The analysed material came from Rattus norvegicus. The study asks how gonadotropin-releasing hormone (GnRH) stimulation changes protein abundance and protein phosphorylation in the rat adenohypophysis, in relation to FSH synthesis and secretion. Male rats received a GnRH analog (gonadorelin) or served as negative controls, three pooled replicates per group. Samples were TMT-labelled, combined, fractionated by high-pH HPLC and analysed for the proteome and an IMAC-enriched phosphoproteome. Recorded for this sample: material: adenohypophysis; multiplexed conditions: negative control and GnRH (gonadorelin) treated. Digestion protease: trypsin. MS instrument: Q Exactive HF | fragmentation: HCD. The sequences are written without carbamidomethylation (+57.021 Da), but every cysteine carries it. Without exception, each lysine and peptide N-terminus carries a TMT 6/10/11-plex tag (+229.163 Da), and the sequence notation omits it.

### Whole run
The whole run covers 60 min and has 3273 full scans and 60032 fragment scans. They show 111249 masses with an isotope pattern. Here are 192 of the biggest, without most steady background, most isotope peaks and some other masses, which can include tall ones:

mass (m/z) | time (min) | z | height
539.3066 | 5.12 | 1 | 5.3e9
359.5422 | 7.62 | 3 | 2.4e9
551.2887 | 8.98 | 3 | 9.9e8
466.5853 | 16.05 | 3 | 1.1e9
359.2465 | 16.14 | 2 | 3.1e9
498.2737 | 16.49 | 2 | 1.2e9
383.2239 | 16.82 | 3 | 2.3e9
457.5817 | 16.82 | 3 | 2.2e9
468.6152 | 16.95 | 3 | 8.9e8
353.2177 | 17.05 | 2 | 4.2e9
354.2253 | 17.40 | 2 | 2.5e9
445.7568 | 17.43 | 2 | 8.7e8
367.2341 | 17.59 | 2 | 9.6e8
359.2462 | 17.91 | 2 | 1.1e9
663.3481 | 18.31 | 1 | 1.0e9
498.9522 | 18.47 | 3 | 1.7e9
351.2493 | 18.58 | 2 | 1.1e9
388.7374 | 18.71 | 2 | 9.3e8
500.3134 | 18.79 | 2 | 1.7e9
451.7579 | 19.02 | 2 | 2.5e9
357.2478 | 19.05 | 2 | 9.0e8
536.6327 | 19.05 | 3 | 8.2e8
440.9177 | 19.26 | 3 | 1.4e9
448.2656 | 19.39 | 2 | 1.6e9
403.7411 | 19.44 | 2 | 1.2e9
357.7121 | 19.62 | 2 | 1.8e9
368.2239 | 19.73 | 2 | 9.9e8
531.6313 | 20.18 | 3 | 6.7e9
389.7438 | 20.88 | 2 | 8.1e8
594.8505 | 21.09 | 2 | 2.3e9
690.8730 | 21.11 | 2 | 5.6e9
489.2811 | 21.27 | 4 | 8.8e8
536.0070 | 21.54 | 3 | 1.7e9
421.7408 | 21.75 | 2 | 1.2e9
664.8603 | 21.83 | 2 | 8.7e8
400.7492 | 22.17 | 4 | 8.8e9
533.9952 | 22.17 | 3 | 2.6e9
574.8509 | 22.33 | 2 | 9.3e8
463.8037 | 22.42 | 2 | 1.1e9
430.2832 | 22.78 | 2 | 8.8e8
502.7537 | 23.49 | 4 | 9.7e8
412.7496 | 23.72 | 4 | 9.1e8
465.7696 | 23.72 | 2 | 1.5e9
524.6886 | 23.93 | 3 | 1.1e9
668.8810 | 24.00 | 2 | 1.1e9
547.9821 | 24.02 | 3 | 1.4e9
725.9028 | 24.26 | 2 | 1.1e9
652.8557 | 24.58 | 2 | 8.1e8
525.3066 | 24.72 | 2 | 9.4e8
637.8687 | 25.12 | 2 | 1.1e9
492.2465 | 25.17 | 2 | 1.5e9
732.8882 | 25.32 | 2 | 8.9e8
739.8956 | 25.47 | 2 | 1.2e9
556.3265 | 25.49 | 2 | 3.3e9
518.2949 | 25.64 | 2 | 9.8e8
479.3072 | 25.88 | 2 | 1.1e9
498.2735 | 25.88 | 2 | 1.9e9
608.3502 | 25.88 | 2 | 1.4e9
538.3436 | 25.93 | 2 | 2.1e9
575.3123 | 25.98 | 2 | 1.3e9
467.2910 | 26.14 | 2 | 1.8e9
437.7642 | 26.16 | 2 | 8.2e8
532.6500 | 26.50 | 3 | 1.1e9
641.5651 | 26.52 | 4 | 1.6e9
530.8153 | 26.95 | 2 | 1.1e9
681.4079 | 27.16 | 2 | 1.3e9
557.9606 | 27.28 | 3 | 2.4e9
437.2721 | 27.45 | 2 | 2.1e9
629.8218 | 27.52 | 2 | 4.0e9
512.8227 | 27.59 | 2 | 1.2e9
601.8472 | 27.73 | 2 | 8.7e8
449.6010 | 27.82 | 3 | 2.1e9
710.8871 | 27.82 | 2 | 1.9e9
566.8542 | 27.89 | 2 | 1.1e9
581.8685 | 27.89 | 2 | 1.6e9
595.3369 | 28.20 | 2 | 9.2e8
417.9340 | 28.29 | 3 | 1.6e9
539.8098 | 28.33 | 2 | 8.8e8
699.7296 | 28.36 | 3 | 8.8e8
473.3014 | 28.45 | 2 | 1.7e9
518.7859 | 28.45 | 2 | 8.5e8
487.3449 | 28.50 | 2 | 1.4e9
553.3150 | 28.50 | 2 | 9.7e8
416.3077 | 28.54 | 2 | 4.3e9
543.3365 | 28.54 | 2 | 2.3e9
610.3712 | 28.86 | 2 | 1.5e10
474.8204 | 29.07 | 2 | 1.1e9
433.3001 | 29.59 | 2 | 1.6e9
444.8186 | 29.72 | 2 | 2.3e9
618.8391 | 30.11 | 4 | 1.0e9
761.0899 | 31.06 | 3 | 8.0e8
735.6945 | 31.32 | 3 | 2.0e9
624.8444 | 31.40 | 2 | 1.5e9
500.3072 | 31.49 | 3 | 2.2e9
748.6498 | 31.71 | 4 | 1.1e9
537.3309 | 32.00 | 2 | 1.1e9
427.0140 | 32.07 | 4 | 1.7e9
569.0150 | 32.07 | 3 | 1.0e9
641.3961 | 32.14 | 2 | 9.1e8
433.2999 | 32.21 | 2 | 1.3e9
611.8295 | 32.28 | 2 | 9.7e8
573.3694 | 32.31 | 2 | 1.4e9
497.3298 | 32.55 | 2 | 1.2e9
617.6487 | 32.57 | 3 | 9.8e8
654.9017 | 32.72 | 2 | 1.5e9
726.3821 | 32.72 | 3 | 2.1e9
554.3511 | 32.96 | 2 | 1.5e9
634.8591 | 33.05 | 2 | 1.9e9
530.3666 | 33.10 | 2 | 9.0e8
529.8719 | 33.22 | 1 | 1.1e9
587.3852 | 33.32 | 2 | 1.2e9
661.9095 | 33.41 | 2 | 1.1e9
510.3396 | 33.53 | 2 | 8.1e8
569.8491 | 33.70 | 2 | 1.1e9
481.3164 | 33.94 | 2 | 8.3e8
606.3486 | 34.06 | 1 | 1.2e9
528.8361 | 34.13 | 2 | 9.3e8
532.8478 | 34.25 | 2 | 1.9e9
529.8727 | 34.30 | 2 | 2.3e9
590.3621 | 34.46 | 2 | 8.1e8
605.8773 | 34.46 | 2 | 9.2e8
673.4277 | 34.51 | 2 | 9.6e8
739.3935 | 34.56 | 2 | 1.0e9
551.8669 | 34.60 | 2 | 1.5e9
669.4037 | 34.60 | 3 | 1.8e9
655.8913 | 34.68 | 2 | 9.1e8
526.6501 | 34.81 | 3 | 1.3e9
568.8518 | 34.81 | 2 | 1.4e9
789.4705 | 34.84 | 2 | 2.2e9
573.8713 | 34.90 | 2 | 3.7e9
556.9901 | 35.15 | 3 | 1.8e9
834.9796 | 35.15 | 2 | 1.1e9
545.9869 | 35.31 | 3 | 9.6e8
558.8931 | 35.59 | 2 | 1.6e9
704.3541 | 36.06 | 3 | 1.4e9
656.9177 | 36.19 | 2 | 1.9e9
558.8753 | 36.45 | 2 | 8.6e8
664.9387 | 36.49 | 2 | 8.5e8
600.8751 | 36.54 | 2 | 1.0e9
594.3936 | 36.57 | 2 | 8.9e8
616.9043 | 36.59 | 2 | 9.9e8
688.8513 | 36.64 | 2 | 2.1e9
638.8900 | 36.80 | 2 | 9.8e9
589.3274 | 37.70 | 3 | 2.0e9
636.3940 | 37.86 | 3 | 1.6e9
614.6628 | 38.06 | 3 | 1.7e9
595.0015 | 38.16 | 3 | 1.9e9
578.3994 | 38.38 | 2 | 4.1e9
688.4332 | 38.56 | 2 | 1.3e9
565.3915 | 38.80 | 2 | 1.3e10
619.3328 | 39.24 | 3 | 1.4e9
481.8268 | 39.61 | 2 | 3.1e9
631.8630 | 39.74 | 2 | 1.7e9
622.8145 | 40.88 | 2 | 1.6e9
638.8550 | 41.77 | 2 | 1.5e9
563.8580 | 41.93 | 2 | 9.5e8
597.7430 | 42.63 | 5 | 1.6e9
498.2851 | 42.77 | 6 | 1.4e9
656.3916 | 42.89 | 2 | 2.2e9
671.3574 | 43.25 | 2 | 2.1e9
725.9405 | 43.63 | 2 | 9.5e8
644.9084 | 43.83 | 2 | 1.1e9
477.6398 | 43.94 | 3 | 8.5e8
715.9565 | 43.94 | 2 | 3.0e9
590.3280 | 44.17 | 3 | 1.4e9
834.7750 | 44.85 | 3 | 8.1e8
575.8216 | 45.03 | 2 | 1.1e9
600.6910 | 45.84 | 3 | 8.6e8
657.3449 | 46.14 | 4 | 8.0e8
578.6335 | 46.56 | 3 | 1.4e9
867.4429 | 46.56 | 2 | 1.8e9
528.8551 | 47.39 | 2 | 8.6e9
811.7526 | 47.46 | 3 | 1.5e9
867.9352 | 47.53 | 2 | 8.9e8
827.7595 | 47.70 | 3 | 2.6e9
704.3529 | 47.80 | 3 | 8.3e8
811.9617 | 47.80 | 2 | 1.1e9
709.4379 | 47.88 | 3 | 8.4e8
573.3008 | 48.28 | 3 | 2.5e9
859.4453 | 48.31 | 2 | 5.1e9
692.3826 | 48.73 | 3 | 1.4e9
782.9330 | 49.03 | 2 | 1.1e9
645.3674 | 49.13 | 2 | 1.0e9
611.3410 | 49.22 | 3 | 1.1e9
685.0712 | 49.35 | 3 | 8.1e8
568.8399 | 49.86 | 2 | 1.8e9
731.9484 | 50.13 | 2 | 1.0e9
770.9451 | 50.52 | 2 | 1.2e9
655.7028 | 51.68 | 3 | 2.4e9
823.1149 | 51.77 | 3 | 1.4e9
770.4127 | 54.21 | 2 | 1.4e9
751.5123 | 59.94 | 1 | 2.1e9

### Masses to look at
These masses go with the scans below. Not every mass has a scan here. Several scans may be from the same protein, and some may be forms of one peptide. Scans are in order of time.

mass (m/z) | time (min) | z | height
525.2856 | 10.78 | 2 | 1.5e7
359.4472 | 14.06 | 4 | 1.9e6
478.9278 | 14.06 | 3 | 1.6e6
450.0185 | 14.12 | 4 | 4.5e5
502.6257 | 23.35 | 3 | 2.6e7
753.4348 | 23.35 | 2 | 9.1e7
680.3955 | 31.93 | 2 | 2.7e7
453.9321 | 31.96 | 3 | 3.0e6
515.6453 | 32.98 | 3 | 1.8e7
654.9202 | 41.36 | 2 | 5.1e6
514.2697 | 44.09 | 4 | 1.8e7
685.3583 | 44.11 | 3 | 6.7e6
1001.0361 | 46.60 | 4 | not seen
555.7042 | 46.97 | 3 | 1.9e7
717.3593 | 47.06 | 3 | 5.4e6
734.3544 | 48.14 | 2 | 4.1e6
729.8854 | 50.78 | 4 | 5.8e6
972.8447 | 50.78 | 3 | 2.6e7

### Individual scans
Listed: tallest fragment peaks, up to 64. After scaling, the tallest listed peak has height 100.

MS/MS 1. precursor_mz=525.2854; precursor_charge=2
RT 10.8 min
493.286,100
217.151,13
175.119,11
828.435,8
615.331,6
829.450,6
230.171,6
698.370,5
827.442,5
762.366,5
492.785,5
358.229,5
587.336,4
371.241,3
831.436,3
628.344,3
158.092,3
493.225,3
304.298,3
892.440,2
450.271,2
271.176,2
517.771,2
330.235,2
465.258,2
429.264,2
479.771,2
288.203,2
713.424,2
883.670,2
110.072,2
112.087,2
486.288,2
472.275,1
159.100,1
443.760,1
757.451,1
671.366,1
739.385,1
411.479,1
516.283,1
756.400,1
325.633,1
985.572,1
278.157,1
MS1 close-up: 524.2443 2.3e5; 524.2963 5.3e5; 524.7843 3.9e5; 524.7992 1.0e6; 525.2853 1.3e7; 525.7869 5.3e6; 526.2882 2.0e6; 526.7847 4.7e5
Explained peaks: y1 +R (175.12), y2 +I (288.20), b1 +Q (358.23), b2 +A (429.26), b3 +G (486.29), b4 +E (615.33), b5 +M[Oxidation] (762.37), y1-NH3 (158.09), y2-NH3 (271.18), y3-CH4SO (371.24), y6-CH4SO (628.34), b5-CH4SO (698.37), a1 (330.24), a4 (587.34), precursor-CH4SO++ (493.29), precursor-H2O++ (516.28), R-NH3 immonium (112.09), whole tag (230.17)
Top hit: QAGEM[Oxidation]IR
Assignment confidence: 99%
Alternatives: none

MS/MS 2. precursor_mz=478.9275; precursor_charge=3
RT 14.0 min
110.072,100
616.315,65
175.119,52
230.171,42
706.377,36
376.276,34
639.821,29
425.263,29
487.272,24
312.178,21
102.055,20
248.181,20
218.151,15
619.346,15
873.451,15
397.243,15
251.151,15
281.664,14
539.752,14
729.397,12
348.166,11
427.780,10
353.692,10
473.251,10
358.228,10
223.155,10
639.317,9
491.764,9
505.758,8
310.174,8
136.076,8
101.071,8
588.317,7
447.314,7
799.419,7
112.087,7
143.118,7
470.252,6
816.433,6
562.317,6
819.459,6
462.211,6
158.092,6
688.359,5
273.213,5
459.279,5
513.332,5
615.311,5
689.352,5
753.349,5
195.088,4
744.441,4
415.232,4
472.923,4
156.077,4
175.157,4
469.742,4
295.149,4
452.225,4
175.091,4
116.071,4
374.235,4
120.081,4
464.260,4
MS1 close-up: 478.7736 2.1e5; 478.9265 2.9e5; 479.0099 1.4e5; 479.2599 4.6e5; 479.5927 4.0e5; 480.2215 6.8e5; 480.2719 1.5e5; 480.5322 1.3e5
Explained peaks: y1 +R (175.12), y2 +H (312.18), y3 +L (425.26), y4 +H (562.32), y4++ (281.66), y5 +G (619.35), y5++ (310.17), y6 +S (706.38), y6++ (353.69), y7 +I (819.46), b1 +Q (358.23), b2 +E (487.27), b3 +E (616.32), b4 +I (729.40), b5 +S (816.43), b6 +G (873.45), b7++ +H (505.76), y1-NH3 (158.09), y2-NH3 (295.15), y6-H2O (688.36), y6-NH3 (689.35), b2-NH3 (470.25), a2 (459.28), a3 (588.32), precursor-H2O+++ (472.92), precursor-NH3+++ (473.25), int(GH) (195.09), int(HL-CO) (223.16), int(HL) (251.15), Q immonium (101.07), E immonium (102.06), H immonium (110.07), R-NH3 immonium (112.09), whole tag (230.17)
Top hit: QEEISGHLHR
Assignment confidence: 99%
Alternatives: none

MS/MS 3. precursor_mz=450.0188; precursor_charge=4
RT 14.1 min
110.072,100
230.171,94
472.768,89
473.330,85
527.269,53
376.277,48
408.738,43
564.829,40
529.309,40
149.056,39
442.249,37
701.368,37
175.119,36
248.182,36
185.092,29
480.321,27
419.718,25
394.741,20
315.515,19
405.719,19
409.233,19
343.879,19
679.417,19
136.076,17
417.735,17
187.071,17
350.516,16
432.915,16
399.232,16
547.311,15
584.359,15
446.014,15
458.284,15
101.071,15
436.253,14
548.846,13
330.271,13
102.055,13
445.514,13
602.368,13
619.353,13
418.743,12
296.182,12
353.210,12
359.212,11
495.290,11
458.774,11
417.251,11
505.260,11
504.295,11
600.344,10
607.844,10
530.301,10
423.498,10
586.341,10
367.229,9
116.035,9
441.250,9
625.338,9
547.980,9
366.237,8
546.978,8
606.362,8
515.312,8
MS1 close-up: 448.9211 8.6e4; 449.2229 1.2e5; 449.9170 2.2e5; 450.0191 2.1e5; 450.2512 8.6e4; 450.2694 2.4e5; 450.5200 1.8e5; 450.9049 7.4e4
Explained peaks: y1 +K (376.28), y2 +P (473.33), y3 +E (602.37), y4++ +K (480.32), y5++ +H (548.85), y5+++ (366.24), y6++ +D (606.36), b1 +E (359.21), b2 +V (458.28), b3 +Q (586.34), b4 +D (701.37), b5++ +H (419.72), b6+++ +K (399.23), b7+++ +E (442.25), y3-H2O (584.36), precursor-H2O++++ (445.51), Q immonium (101.07), E immonium (102.06), H immonium (110.07), whole tag (230.17)
Top hit: EVQDHKEPK
Assignment confidence: 99%
Alternatives: none

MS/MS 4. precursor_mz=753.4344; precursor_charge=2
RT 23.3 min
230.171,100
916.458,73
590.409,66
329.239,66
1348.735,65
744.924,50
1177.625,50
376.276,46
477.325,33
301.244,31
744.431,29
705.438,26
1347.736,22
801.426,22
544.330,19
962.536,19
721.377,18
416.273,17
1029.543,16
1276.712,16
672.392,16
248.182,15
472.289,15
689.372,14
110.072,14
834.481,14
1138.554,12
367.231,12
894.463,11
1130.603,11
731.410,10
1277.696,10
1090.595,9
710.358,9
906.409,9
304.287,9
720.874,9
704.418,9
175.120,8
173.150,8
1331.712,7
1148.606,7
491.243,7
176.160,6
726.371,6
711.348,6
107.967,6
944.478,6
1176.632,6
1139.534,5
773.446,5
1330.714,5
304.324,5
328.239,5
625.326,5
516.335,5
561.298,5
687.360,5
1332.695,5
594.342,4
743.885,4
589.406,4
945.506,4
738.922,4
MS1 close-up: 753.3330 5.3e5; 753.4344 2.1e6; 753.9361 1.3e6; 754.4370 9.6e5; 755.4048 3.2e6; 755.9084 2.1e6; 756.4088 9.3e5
Explained peaks: y1 +K (376.28), y2 +T (477.33), y3 +I (590.41), y4 +D (705.44), y5 +E (834.48), y6 +Q (962.54), y7 +Q (1090.60), y8 +S (1177.63), b1 +V (329.24), b2 +S (416.27), b3 +Q (544.33), b4 +Q (672.39), b5 +E (801.43), b6 +D (916.46), b7 +I (1029.54), b8 +T (1130.60), y6-NH3 (945.51), a1 (301.24), a3 (516.34), precursor-H2O++ (744.43), precursor-NH3++ (744.92), whole tag (230.17)
Top hit: VSQQEDITK
Assignment confidence: 99%
Alternatives: none

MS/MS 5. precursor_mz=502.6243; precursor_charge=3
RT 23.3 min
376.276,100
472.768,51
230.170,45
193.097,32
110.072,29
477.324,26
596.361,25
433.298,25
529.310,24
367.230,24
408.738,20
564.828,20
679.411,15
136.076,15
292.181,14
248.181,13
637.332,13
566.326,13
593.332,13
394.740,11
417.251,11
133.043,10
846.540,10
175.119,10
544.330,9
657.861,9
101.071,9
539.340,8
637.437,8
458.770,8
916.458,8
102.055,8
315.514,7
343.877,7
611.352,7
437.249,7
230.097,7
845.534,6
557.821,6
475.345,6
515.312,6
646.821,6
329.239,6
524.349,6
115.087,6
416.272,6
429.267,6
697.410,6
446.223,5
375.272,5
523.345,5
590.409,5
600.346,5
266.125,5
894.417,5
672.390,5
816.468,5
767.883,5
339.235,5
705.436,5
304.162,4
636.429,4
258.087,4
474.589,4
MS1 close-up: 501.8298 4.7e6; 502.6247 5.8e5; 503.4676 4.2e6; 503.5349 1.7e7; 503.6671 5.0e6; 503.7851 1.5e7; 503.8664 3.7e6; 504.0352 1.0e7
The same neutral mass as scan 4, at another charge and at about the same time. Recurring here: that scan's b2, b3, b4, b6, y1, y2, y3 and y4.
Explained peaks: y1 +K (376.28), y2 +T (477.32), y3 +I (590.41), y4 +D (705.44), b1 +V (329.24), b2 +S (416.27), b3 +Q (544.33), b4 +Q (672.39), b6 +ED (916.46), y5-H2O (816.47), y5-H2O++ (408.74), y6-H2O++ (472.77), Q immonium (101.07), E immonium (102.06), whole tag (230.17)
Top hit: VSQQEDITK
Assignment confidence: 99%
Alternatives: none

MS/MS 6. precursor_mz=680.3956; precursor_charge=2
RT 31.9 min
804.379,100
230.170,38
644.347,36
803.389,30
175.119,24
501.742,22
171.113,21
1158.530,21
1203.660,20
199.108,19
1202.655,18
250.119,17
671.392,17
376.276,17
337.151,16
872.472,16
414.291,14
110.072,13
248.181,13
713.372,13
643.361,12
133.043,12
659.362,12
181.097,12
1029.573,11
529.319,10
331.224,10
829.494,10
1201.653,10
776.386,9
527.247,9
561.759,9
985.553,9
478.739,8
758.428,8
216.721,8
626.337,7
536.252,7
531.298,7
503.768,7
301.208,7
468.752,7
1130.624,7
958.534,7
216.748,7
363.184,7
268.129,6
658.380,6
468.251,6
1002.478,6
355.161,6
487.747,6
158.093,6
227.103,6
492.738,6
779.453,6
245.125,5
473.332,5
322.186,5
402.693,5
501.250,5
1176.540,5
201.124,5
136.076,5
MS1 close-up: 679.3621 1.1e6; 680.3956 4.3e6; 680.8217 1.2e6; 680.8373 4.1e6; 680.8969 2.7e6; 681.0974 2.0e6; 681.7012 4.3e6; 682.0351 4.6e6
Explained peaks: y1 +R (175.12), y8 (829.49), y9 +E (958.53), y10 +A (1029.57), b1 +T (331.22), b3 +AE (531.30), b5 +GA (659.36), b6 +V (758.43), b7 +N (872.47), b8 +L (985.55), y1-NH3 (158.09), y2-NH3 (245.13), precursor-H2O++ (671.39), whole tag (230.17)
Top hit: TAEGAVNLISR
Assignment confidence: 99%
Alternatives: none

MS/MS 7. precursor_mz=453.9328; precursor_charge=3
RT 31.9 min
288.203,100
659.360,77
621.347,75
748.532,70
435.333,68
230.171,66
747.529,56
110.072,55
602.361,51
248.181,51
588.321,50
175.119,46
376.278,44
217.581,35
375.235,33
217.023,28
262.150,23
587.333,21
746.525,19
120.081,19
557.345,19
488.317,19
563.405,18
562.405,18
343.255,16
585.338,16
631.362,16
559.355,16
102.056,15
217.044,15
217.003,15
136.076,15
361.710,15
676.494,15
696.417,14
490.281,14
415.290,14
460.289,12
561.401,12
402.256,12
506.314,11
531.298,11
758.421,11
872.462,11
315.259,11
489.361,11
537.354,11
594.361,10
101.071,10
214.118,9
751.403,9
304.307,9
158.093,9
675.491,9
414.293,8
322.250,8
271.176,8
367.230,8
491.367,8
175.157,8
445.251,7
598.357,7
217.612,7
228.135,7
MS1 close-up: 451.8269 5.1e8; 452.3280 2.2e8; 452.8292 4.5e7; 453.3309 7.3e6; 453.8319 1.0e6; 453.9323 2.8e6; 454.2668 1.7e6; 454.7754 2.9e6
Same neutral mass as scan 6, at another charge and at about the same time. Shared peaks include scan 6's b3, b5, b6, b7 and y1.
Explained peaks: y1 +R (175.12), y2 +S (262.15), y3 +I (375.24), y4 +L (488.32), y5 +N (602.36), b2 +TA (402.26), b3 +E (531.30), b4 +G (588.32), b5 +A (659.36), b6 +V (758.42), b7 +N (872.46), y1-NH3 (158.09), y5-NH3 (585.34), a5 (631.36), int(GAV) (228.14), E immonium (102.06), whole tag (230.17)
Top hit: TAEGAVNLISR
Assignment confidence: 99%
Alternatives: none

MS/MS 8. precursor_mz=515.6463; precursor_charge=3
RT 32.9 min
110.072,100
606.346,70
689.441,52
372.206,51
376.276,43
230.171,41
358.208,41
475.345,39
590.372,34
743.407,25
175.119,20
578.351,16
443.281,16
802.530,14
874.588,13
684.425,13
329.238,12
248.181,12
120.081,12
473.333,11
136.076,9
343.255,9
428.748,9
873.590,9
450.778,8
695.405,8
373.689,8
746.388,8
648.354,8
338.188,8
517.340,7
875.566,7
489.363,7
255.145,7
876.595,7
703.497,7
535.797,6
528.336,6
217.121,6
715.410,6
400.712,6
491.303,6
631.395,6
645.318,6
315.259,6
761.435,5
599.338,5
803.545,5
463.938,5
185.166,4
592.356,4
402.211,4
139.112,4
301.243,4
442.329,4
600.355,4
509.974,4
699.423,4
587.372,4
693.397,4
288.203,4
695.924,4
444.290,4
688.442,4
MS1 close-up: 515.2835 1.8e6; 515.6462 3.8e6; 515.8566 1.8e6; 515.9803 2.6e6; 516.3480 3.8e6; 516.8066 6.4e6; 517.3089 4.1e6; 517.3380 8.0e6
Explained peaks: y1 +K (376.28), y2 +V (475.35), y3 +D (590.37), y4 +V (689.44), y5 +I (802.53), b1 +V (329.24), b2 +N (443.28), b3 +Y (606.35), b4 +H (743.41), b4++ (372.21), b5++ +I (428.75), b7++ +VD (535.80), a1 (301.24), a3 (578.35), a4 (715.41), precursor-NH3+++ (509.97), H immonium (110.07), Y immonium (136.08), whole tag (230.17)
Top hit: VNYHIVDVK
Assignment confidence: 99%
Alternatives: none

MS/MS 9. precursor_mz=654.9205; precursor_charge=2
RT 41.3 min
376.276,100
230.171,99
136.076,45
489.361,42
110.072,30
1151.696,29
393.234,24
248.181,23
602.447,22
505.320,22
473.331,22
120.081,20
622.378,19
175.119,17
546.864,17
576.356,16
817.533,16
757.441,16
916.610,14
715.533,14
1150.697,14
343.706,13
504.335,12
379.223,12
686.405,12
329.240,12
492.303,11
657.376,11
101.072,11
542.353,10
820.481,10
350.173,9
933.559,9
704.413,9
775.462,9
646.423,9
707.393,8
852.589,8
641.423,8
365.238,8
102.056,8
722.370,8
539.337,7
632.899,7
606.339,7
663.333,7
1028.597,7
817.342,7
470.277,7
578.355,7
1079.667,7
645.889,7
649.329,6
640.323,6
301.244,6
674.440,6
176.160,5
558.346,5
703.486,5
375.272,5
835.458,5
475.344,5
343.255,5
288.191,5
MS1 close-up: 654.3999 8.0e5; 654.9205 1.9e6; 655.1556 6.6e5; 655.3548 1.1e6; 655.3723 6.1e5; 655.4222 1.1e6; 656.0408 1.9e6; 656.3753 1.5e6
Explained peaks: y1 +K (376.28), y2 +L (489.36), y3 +L (602.45), y4 +T (703.49), y5 +N (817.53), y6 +V (916.61), b1 +Y (393.23), b2 +V (492.30), b3 +N (606.34), b4 +T (707.39), b5 +L (820.48), b6 +L (933.56), a1 (365.24), a3 (578.36), Y immonium (136.08), whole tag (230.17)
Top hit: YVNTLLK
Assignment confidence: 99%
Alternatives: none

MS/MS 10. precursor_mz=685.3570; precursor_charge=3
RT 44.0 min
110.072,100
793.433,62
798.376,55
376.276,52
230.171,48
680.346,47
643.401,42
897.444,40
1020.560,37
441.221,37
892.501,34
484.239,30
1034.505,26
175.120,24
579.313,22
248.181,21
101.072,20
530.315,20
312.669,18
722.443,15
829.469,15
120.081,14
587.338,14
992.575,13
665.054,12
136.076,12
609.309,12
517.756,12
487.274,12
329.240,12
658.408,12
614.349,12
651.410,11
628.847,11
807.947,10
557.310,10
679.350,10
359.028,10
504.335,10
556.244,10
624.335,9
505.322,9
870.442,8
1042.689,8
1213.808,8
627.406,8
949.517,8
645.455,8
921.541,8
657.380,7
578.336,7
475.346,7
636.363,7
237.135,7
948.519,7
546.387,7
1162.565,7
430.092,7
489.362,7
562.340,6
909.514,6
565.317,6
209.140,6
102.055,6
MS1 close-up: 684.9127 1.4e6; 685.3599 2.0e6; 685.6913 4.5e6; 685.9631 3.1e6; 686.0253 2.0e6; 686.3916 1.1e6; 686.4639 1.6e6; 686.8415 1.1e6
Explained peaks: y1 +R (175.12), y3 +HE (441.22), y4 +D (556.24), y6 +IE (798.38), y7 +V (897.44), y8 +H (1034.51), y8++ (517.76), y9 +Q (1162.57), b3 +SYE (609.31), b4 +A (680.35), b5 +L (793.43), b6 +V (892.50), b7 +Q (1020.56), b8++ +H (579.31), b9++ +V (628.85), precursor-H2O+++ (679.35), int(HV-CO) (209.14), int(HV) (237.14), Q immonium (101.07), E immonium (102.06), H immonium (110.07), Y immonium (136.08), whole tag (230.17)
Top hit: SYEALVQHVIEDHER
Assignment confidence: 99%
Alternatives: none

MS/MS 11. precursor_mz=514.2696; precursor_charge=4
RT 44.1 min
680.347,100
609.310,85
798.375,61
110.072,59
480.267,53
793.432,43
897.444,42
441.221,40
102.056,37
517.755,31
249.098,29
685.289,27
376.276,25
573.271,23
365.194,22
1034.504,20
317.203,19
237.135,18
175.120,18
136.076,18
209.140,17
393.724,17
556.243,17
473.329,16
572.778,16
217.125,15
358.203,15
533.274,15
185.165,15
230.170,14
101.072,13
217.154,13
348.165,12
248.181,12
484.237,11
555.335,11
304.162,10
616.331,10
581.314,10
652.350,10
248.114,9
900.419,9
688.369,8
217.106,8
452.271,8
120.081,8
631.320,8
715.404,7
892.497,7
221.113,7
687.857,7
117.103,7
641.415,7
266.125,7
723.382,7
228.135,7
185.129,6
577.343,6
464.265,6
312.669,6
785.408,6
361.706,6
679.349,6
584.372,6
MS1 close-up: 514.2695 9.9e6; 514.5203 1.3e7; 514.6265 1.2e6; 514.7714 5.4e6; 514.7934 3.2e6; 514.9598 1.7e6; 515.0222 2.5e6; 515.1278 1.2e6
Same neutral mass as scan 10, in a different charge state and at about the same time. Recurring here: scan 10's b6, y1, y3, y4, y6, y7, y8 and y8++.
Explained peaks: y1 +R (175.12), y2 +E (304.16), y3 +H (441.22), y3++ (221.11), y4 +D (556.24), y5 +E (685.29), y6 +I (798.38), y7 +V (897.44), y8 +H (1034.50), y8++ (517.76), y10++ +VQ (631.32), y11++ +L (687.86), y12++ +A (723.38), b1 +S (317.20), b2 +Y (480.27), b3 +E (609.31), b4 +A (680.35), b5 +L (793.43), b6 +V (892.50), y9-H2O++ (572.78), y9-NH3++ (573.27), y11-NH3++ (679.35), a2 (452.27), a3 (581.31), a4 (652.35), int(AL) (185.13), int(HV-CO) (209.14), int(VQ) (228.14), int(HV) (237.14), int(QH) (266.13), int(VQH) (365.19), int(VQHV) (464.27), Q immonium (101.07), E immonium (102.06), H immonium (110.07), Y immonium (136.08), whole tag (230.17)
Top hit: SYEALVQHVIEDHER
Assignment confidence: 99%
Alternatives: none

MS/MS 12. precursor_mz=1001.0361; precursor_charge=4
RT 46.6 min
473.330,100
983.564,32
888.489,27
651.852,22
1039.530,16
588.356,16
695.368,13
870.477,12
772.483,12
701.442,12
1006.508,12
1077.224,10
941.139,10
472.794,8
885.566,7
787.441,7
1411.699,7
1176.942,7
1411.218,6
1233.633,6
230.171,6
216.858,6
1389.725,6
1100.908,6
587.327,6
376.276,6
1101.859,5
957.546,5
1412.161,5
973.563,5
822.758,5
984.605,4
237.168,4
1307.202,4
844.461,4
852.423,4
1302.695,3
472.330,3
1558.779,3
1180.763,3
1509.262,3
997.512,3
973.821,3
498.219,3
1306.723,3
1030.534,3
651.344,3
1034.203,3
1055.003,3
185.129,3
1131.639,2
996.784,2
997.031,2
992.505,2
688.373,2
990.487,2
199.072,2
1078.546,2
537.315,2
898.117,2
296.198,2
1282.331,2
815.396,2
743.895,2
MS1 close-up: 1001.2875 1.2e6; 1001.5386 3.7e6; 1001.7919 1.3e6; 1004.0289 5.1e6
Explained peaks: y1 +K (376.28), y2 +P (473.33), y2++ (237.17), y3 +D (588.36), y4 +L (701.44), y5 +A (772.48), y6 +L (885.57), y9 +PVV (1180.76), y19++ (1306.72), b4++ (472.79), b5++ +E (537.32), b7 +ND (1302.70), b7++ (651.85), b8 +S (1389.73), b8++ (695.37), b9++ +P (743.90), b11++ +GC (852.42), b13++ +FE (990.49), b14++ +E (1055.00), b15++ +K (1233.63), b15+++ (822.76), b17+++ +PE (898.12), b18++ +E (1411.22), b18+++ (941.14), b20++ +PV (1509.26), b20+++ (1006.51), b21++ +V (1558.78), b21+++ (1039.53), b22+++ +L (1077.22), b23+++ +A (1100.91), b25+++ +LD (1176.94), precursor-NH3++++ (996.78), int(LA) (185.13), int(PVV) (296.20), whole tag (230.17), precursor-NH3++++ isotope (997.03)
Top hit: KLEDENDSPGCFEEKPEEPVVLALDPK
Assignment confidence: 99%
Alternatives: none

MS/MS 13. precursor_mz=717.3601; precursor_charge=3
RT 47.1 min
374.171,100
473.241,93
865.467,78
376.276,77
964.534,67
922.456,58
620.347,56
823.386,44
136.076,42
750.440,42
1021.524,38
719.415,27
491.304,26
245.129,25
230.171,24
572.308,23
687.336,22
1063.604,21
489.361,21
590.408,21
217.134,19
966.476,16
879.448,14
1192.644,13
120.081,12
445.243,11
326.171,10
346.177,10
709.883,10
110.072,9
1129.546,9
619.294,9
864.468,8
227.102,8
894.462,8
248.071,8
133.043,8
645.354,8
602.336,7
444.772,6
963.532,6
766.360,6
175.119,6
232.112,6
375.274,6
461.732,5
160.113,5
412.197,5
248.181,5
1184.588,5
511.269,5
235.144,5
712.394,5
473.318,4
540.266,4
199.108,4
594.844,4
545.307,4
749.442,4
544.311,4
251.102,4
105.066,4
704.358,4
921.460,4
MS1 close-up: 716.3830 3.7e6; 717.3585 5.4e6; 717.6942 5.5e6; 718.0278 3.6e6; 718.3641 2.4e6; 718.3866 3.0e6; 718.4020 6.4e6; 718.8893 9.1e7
Explained peaks: y1 +K (376.28), y2 +D (491.30), y3 +E (620.35), y4 +V (719.42), y5 +C (879.45), y6 +S (966.48), y7 +Y (1129.55), b3 +EME (619.29), b4 +F (766.36), b5 +G (823.39), b6 +V (922.46), b7 +V (1021.52), b8 +Y (1184.59), y3-H2O (602.34), a6 (894.46), F immonium (120.08), C(cam) immonium (133.04), Y immonium (136.08), whole tag (230.17)
Top hit: EMEFGVVYSCVEDK
Assignment confidence: 99%
Alternatives: none

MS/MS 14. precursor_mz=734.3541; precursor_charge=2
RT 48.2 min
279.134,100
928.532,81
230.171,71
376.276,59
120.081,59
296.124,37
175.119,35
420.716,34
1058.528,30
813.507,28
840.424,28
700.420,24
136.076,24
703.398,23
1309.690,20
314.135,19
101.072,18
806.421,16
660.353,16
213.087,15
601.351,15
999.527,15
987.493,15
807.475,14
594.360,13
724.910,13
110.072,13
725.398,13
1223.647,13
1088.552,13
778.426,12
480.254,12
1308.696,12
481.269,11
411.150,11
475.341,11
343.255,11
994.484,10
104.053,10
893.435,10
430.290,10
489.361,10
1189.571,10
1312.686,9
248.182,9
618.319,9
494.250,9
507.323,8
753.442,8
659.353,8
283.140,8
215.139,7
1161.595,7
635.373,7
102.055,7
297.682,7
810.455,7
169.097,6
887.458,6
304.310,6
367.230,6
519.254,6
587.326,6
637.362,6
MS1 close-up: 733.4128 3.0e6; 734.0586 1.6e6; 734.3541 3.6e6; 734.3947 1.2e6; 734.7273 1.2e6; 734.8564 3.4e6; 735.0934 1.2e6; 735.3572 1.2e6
Explained peaks: y2 +PY (279.13), b1 +H (367.23), b2 +N (481.27), b3 +I (594.36), b4 +M (725.40), b5 +D (840.42), b5++ (420.72), b6 +F (987.49), b6++ (494.25), b7 +A (1058.53), b8 +M (1189.57), M immonium (104.05), H immonium (110.07), F immonium (120.08), Y immonium (136.08), whole tag (230.17)
Top hit: HNIMDFAMPY
Assignment confidence: 99%
Alternatives: none

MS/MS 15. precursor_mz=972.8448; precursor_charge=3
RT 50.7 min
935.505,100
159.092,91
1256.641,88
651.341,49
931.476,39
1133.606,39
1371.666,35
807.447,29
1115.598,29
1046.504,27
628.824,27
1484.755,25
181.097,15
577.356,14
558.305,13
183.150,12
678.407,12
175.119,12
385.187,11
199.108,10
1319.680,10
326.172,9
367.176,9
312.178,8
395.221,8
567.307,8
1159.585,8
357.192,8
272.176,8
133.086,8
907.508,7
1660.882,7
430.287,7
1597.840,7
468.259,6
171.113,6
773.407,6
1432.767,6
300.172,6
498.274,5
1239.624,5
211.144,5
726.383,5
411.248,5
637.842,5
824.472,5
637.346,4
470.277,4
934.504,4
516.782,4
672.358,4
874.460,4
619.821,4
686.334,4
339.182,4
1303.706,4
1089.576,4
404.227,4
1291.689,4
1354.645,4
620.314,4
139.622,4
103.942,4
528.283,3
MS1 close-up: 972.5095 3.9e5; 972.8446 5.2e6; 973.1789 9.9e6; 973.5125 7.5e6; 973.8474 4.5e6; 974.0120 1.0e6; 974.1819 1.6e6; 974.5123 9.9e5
Explained peaks: y1 +R (175.12), y2 +H (312.18), y3 +V (411.25), y5 +NF (672.36), y6 +T (773.41), y7 +T (874.46), y8 +G (931.48), y9 +D (1046.50), y10 +I (1159.59), y11 +P (1256.64), y11++ (628.82), y12 +D (1371.67), y12++ (686.33), y13 +I (1484.76), y14 +I (1597.84), b2 +TV (430.29), b3 +F (577.36), b4 +T (678.41), b5 +E (807.45), b6 +Q (935.51), b8 +PT (1133.61), b9 +W (1319.68), b10 +I (1432.77), b12 +ID (1660.88), y11-NH3 (1239.62), y11-H2O++ (619.82), y11-NH3++ (620.31), y12-NH3 (1354.65), b8-H2O (1115.60), a6 (907.51), a9 (1291.69), int(PT-CO) (171.11), int(PT-H2O) (181.10), int(PI-CO) (183.15), int(PT) (199.11), int(PI) (211.14), int(WI-CO) (272.18), int(WI) (300.17), int(IDP) (326.17), int(PTW-H2O) (367.18), int(PTW) (385.19), int(PTWI) (498.27), int(WIID) (528.28), int(PTWIID) (726.38), W immonium (159.09)
Top hit: TVFTEQPTWIIDPIDGTTNFVHR
Assignment confidence: 99%
Alternatives: none

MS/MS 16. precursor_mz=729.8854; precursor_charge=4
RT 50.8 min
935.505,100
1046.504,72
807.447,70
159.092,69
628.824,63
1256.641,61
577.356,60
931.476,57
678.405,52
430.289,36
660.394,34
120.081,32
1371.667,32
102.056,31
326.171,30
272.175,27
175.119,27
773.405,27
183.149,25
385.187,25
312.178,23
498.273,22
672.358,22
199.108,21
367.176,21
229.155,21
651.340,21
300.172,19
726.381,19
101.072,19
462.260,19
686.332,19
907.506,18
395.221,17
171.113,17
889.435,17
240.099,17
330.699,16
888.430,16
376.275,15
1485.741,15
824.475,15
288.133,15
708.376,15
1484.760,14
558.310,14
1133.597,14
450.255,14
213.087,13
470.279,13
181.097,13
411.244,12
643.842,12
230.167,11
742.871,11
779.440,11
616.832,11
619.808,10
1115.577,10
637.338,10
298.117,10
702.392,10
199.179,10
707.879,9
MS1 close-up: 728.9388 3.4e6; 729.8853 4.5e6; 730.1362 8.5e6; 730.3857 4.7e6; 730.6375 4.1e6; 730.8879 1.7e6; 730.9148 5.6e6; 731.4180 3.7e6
Same neutral mass as scan 15, at another charge and at about the same time. Recurring here: that scan's y6, y8, y9, y11, y11++, y12, y12++ and y13.
Explained peaks: y1 +R (175.12), y2 +H (312.18), y3 +V (411.24), y4 +F (558.31), y5 +N (672.36), y6 +T (773.41), y8 +GT (931.48), y9 +D (1046.50), y11 +PI (1256.64), y11++ (628.82), y12 +D (1371.67), y12++ (686.33), y13 +I (1484.76), b2 +TV (430.29), b3 +F (577.36), b4 +T (678.41), b5 +E (807.45), b6 +Q (935.51), b8 +PT (1133.60), b4-H2O (660.39), a6 (907.51), int(PT-CO) (171.11), int(PT-H2O) (181.10), int(PT) (199.11), int(DP) (213.09), int(WI-CO) (272.18), int(TW) (288.13), int(WI) (300.17), int(IDP) (326.17), int(PTW-H2O) (367.18), int(PTW) (385.19), int(PTWI) (498.27), int(PTWIID) (726.38), Q immonium (101.07), E immonium (102.06), F immonium (120.08), W immonium (159.09)
Top hit: TVFTEQPTWIIDPIDGTTNFVHR
Assignment confidence: 99%
Alternatives: none

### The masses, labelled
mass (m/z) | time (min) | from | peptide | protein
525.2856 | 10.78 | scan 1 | QAGEM[Oxidation]IR | Impa1
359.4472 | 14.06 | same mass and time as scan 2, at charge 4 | QEEISGHLHR | Mthfr
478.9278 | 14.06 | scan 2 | QEEISGHLHR | Mthfr
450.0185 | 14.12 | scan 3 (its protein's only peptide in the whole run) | EVQDHKEPK | Ehmt1 (rests on one peptide)
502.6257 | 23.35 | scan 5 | VSQQEDITK | Impa1
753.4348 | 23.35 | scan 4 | VSQQEDITK | Impa1
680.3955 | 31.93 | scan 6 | TAEGAVNLISR | Mthfr
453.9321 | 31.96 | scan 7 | TAEGAVNLISR | Mthfr
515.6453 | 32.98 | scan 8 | VNYHIVDVK | Mthfr
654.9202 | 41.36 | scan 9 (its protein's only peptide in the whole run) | YVNTLLK | Ipo13 (rests on one peptide)
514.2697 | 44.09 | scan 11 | SYEALVQHVIEDHER | Adnp
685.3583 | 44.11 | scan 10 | SYEALVQHVIEDHER | Adnp
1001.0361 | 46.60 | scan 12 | KLEDENDSPGCFEEKPEEPVVLALDPK | Adnp
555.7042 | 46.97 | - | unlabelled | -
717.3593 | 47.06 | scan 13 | EMEFGVVYSCVEDK | Impa1
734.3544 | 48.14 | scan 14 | HNIMDFAMPY | Cltc
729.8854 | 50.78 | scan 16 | TVFTEQPTWIIDPIDGTTNFVHR | Impa1
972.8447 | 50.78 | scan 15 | TVFTEQPTWIIDPIDGTTNFVHR | Impa1

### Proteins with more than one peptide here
- Scans 1, 4, 5, 13, 15 and 16: 4 peptides of Inositol monophosphatase 1 (Impa1, P97697). These scans cover residues 18-24, 79-101, 116-129 and 148-156 of its 277 residues.
- Scans 2, 6, 7 and 8: 3 peptides of Methylenetetrahydrofolate reductase (Mthfr, A6IU41). These scans cover residues 109-119, 175-184 and 576-584 of its 695 residues.
- Scans 10, 11 and 12: 2 peptides of Activity-dependent neuroprotector homeobox protein (Adnp, Q9JKL8). These scans cover residues 232-246 and 731-757 of its 1103 residues.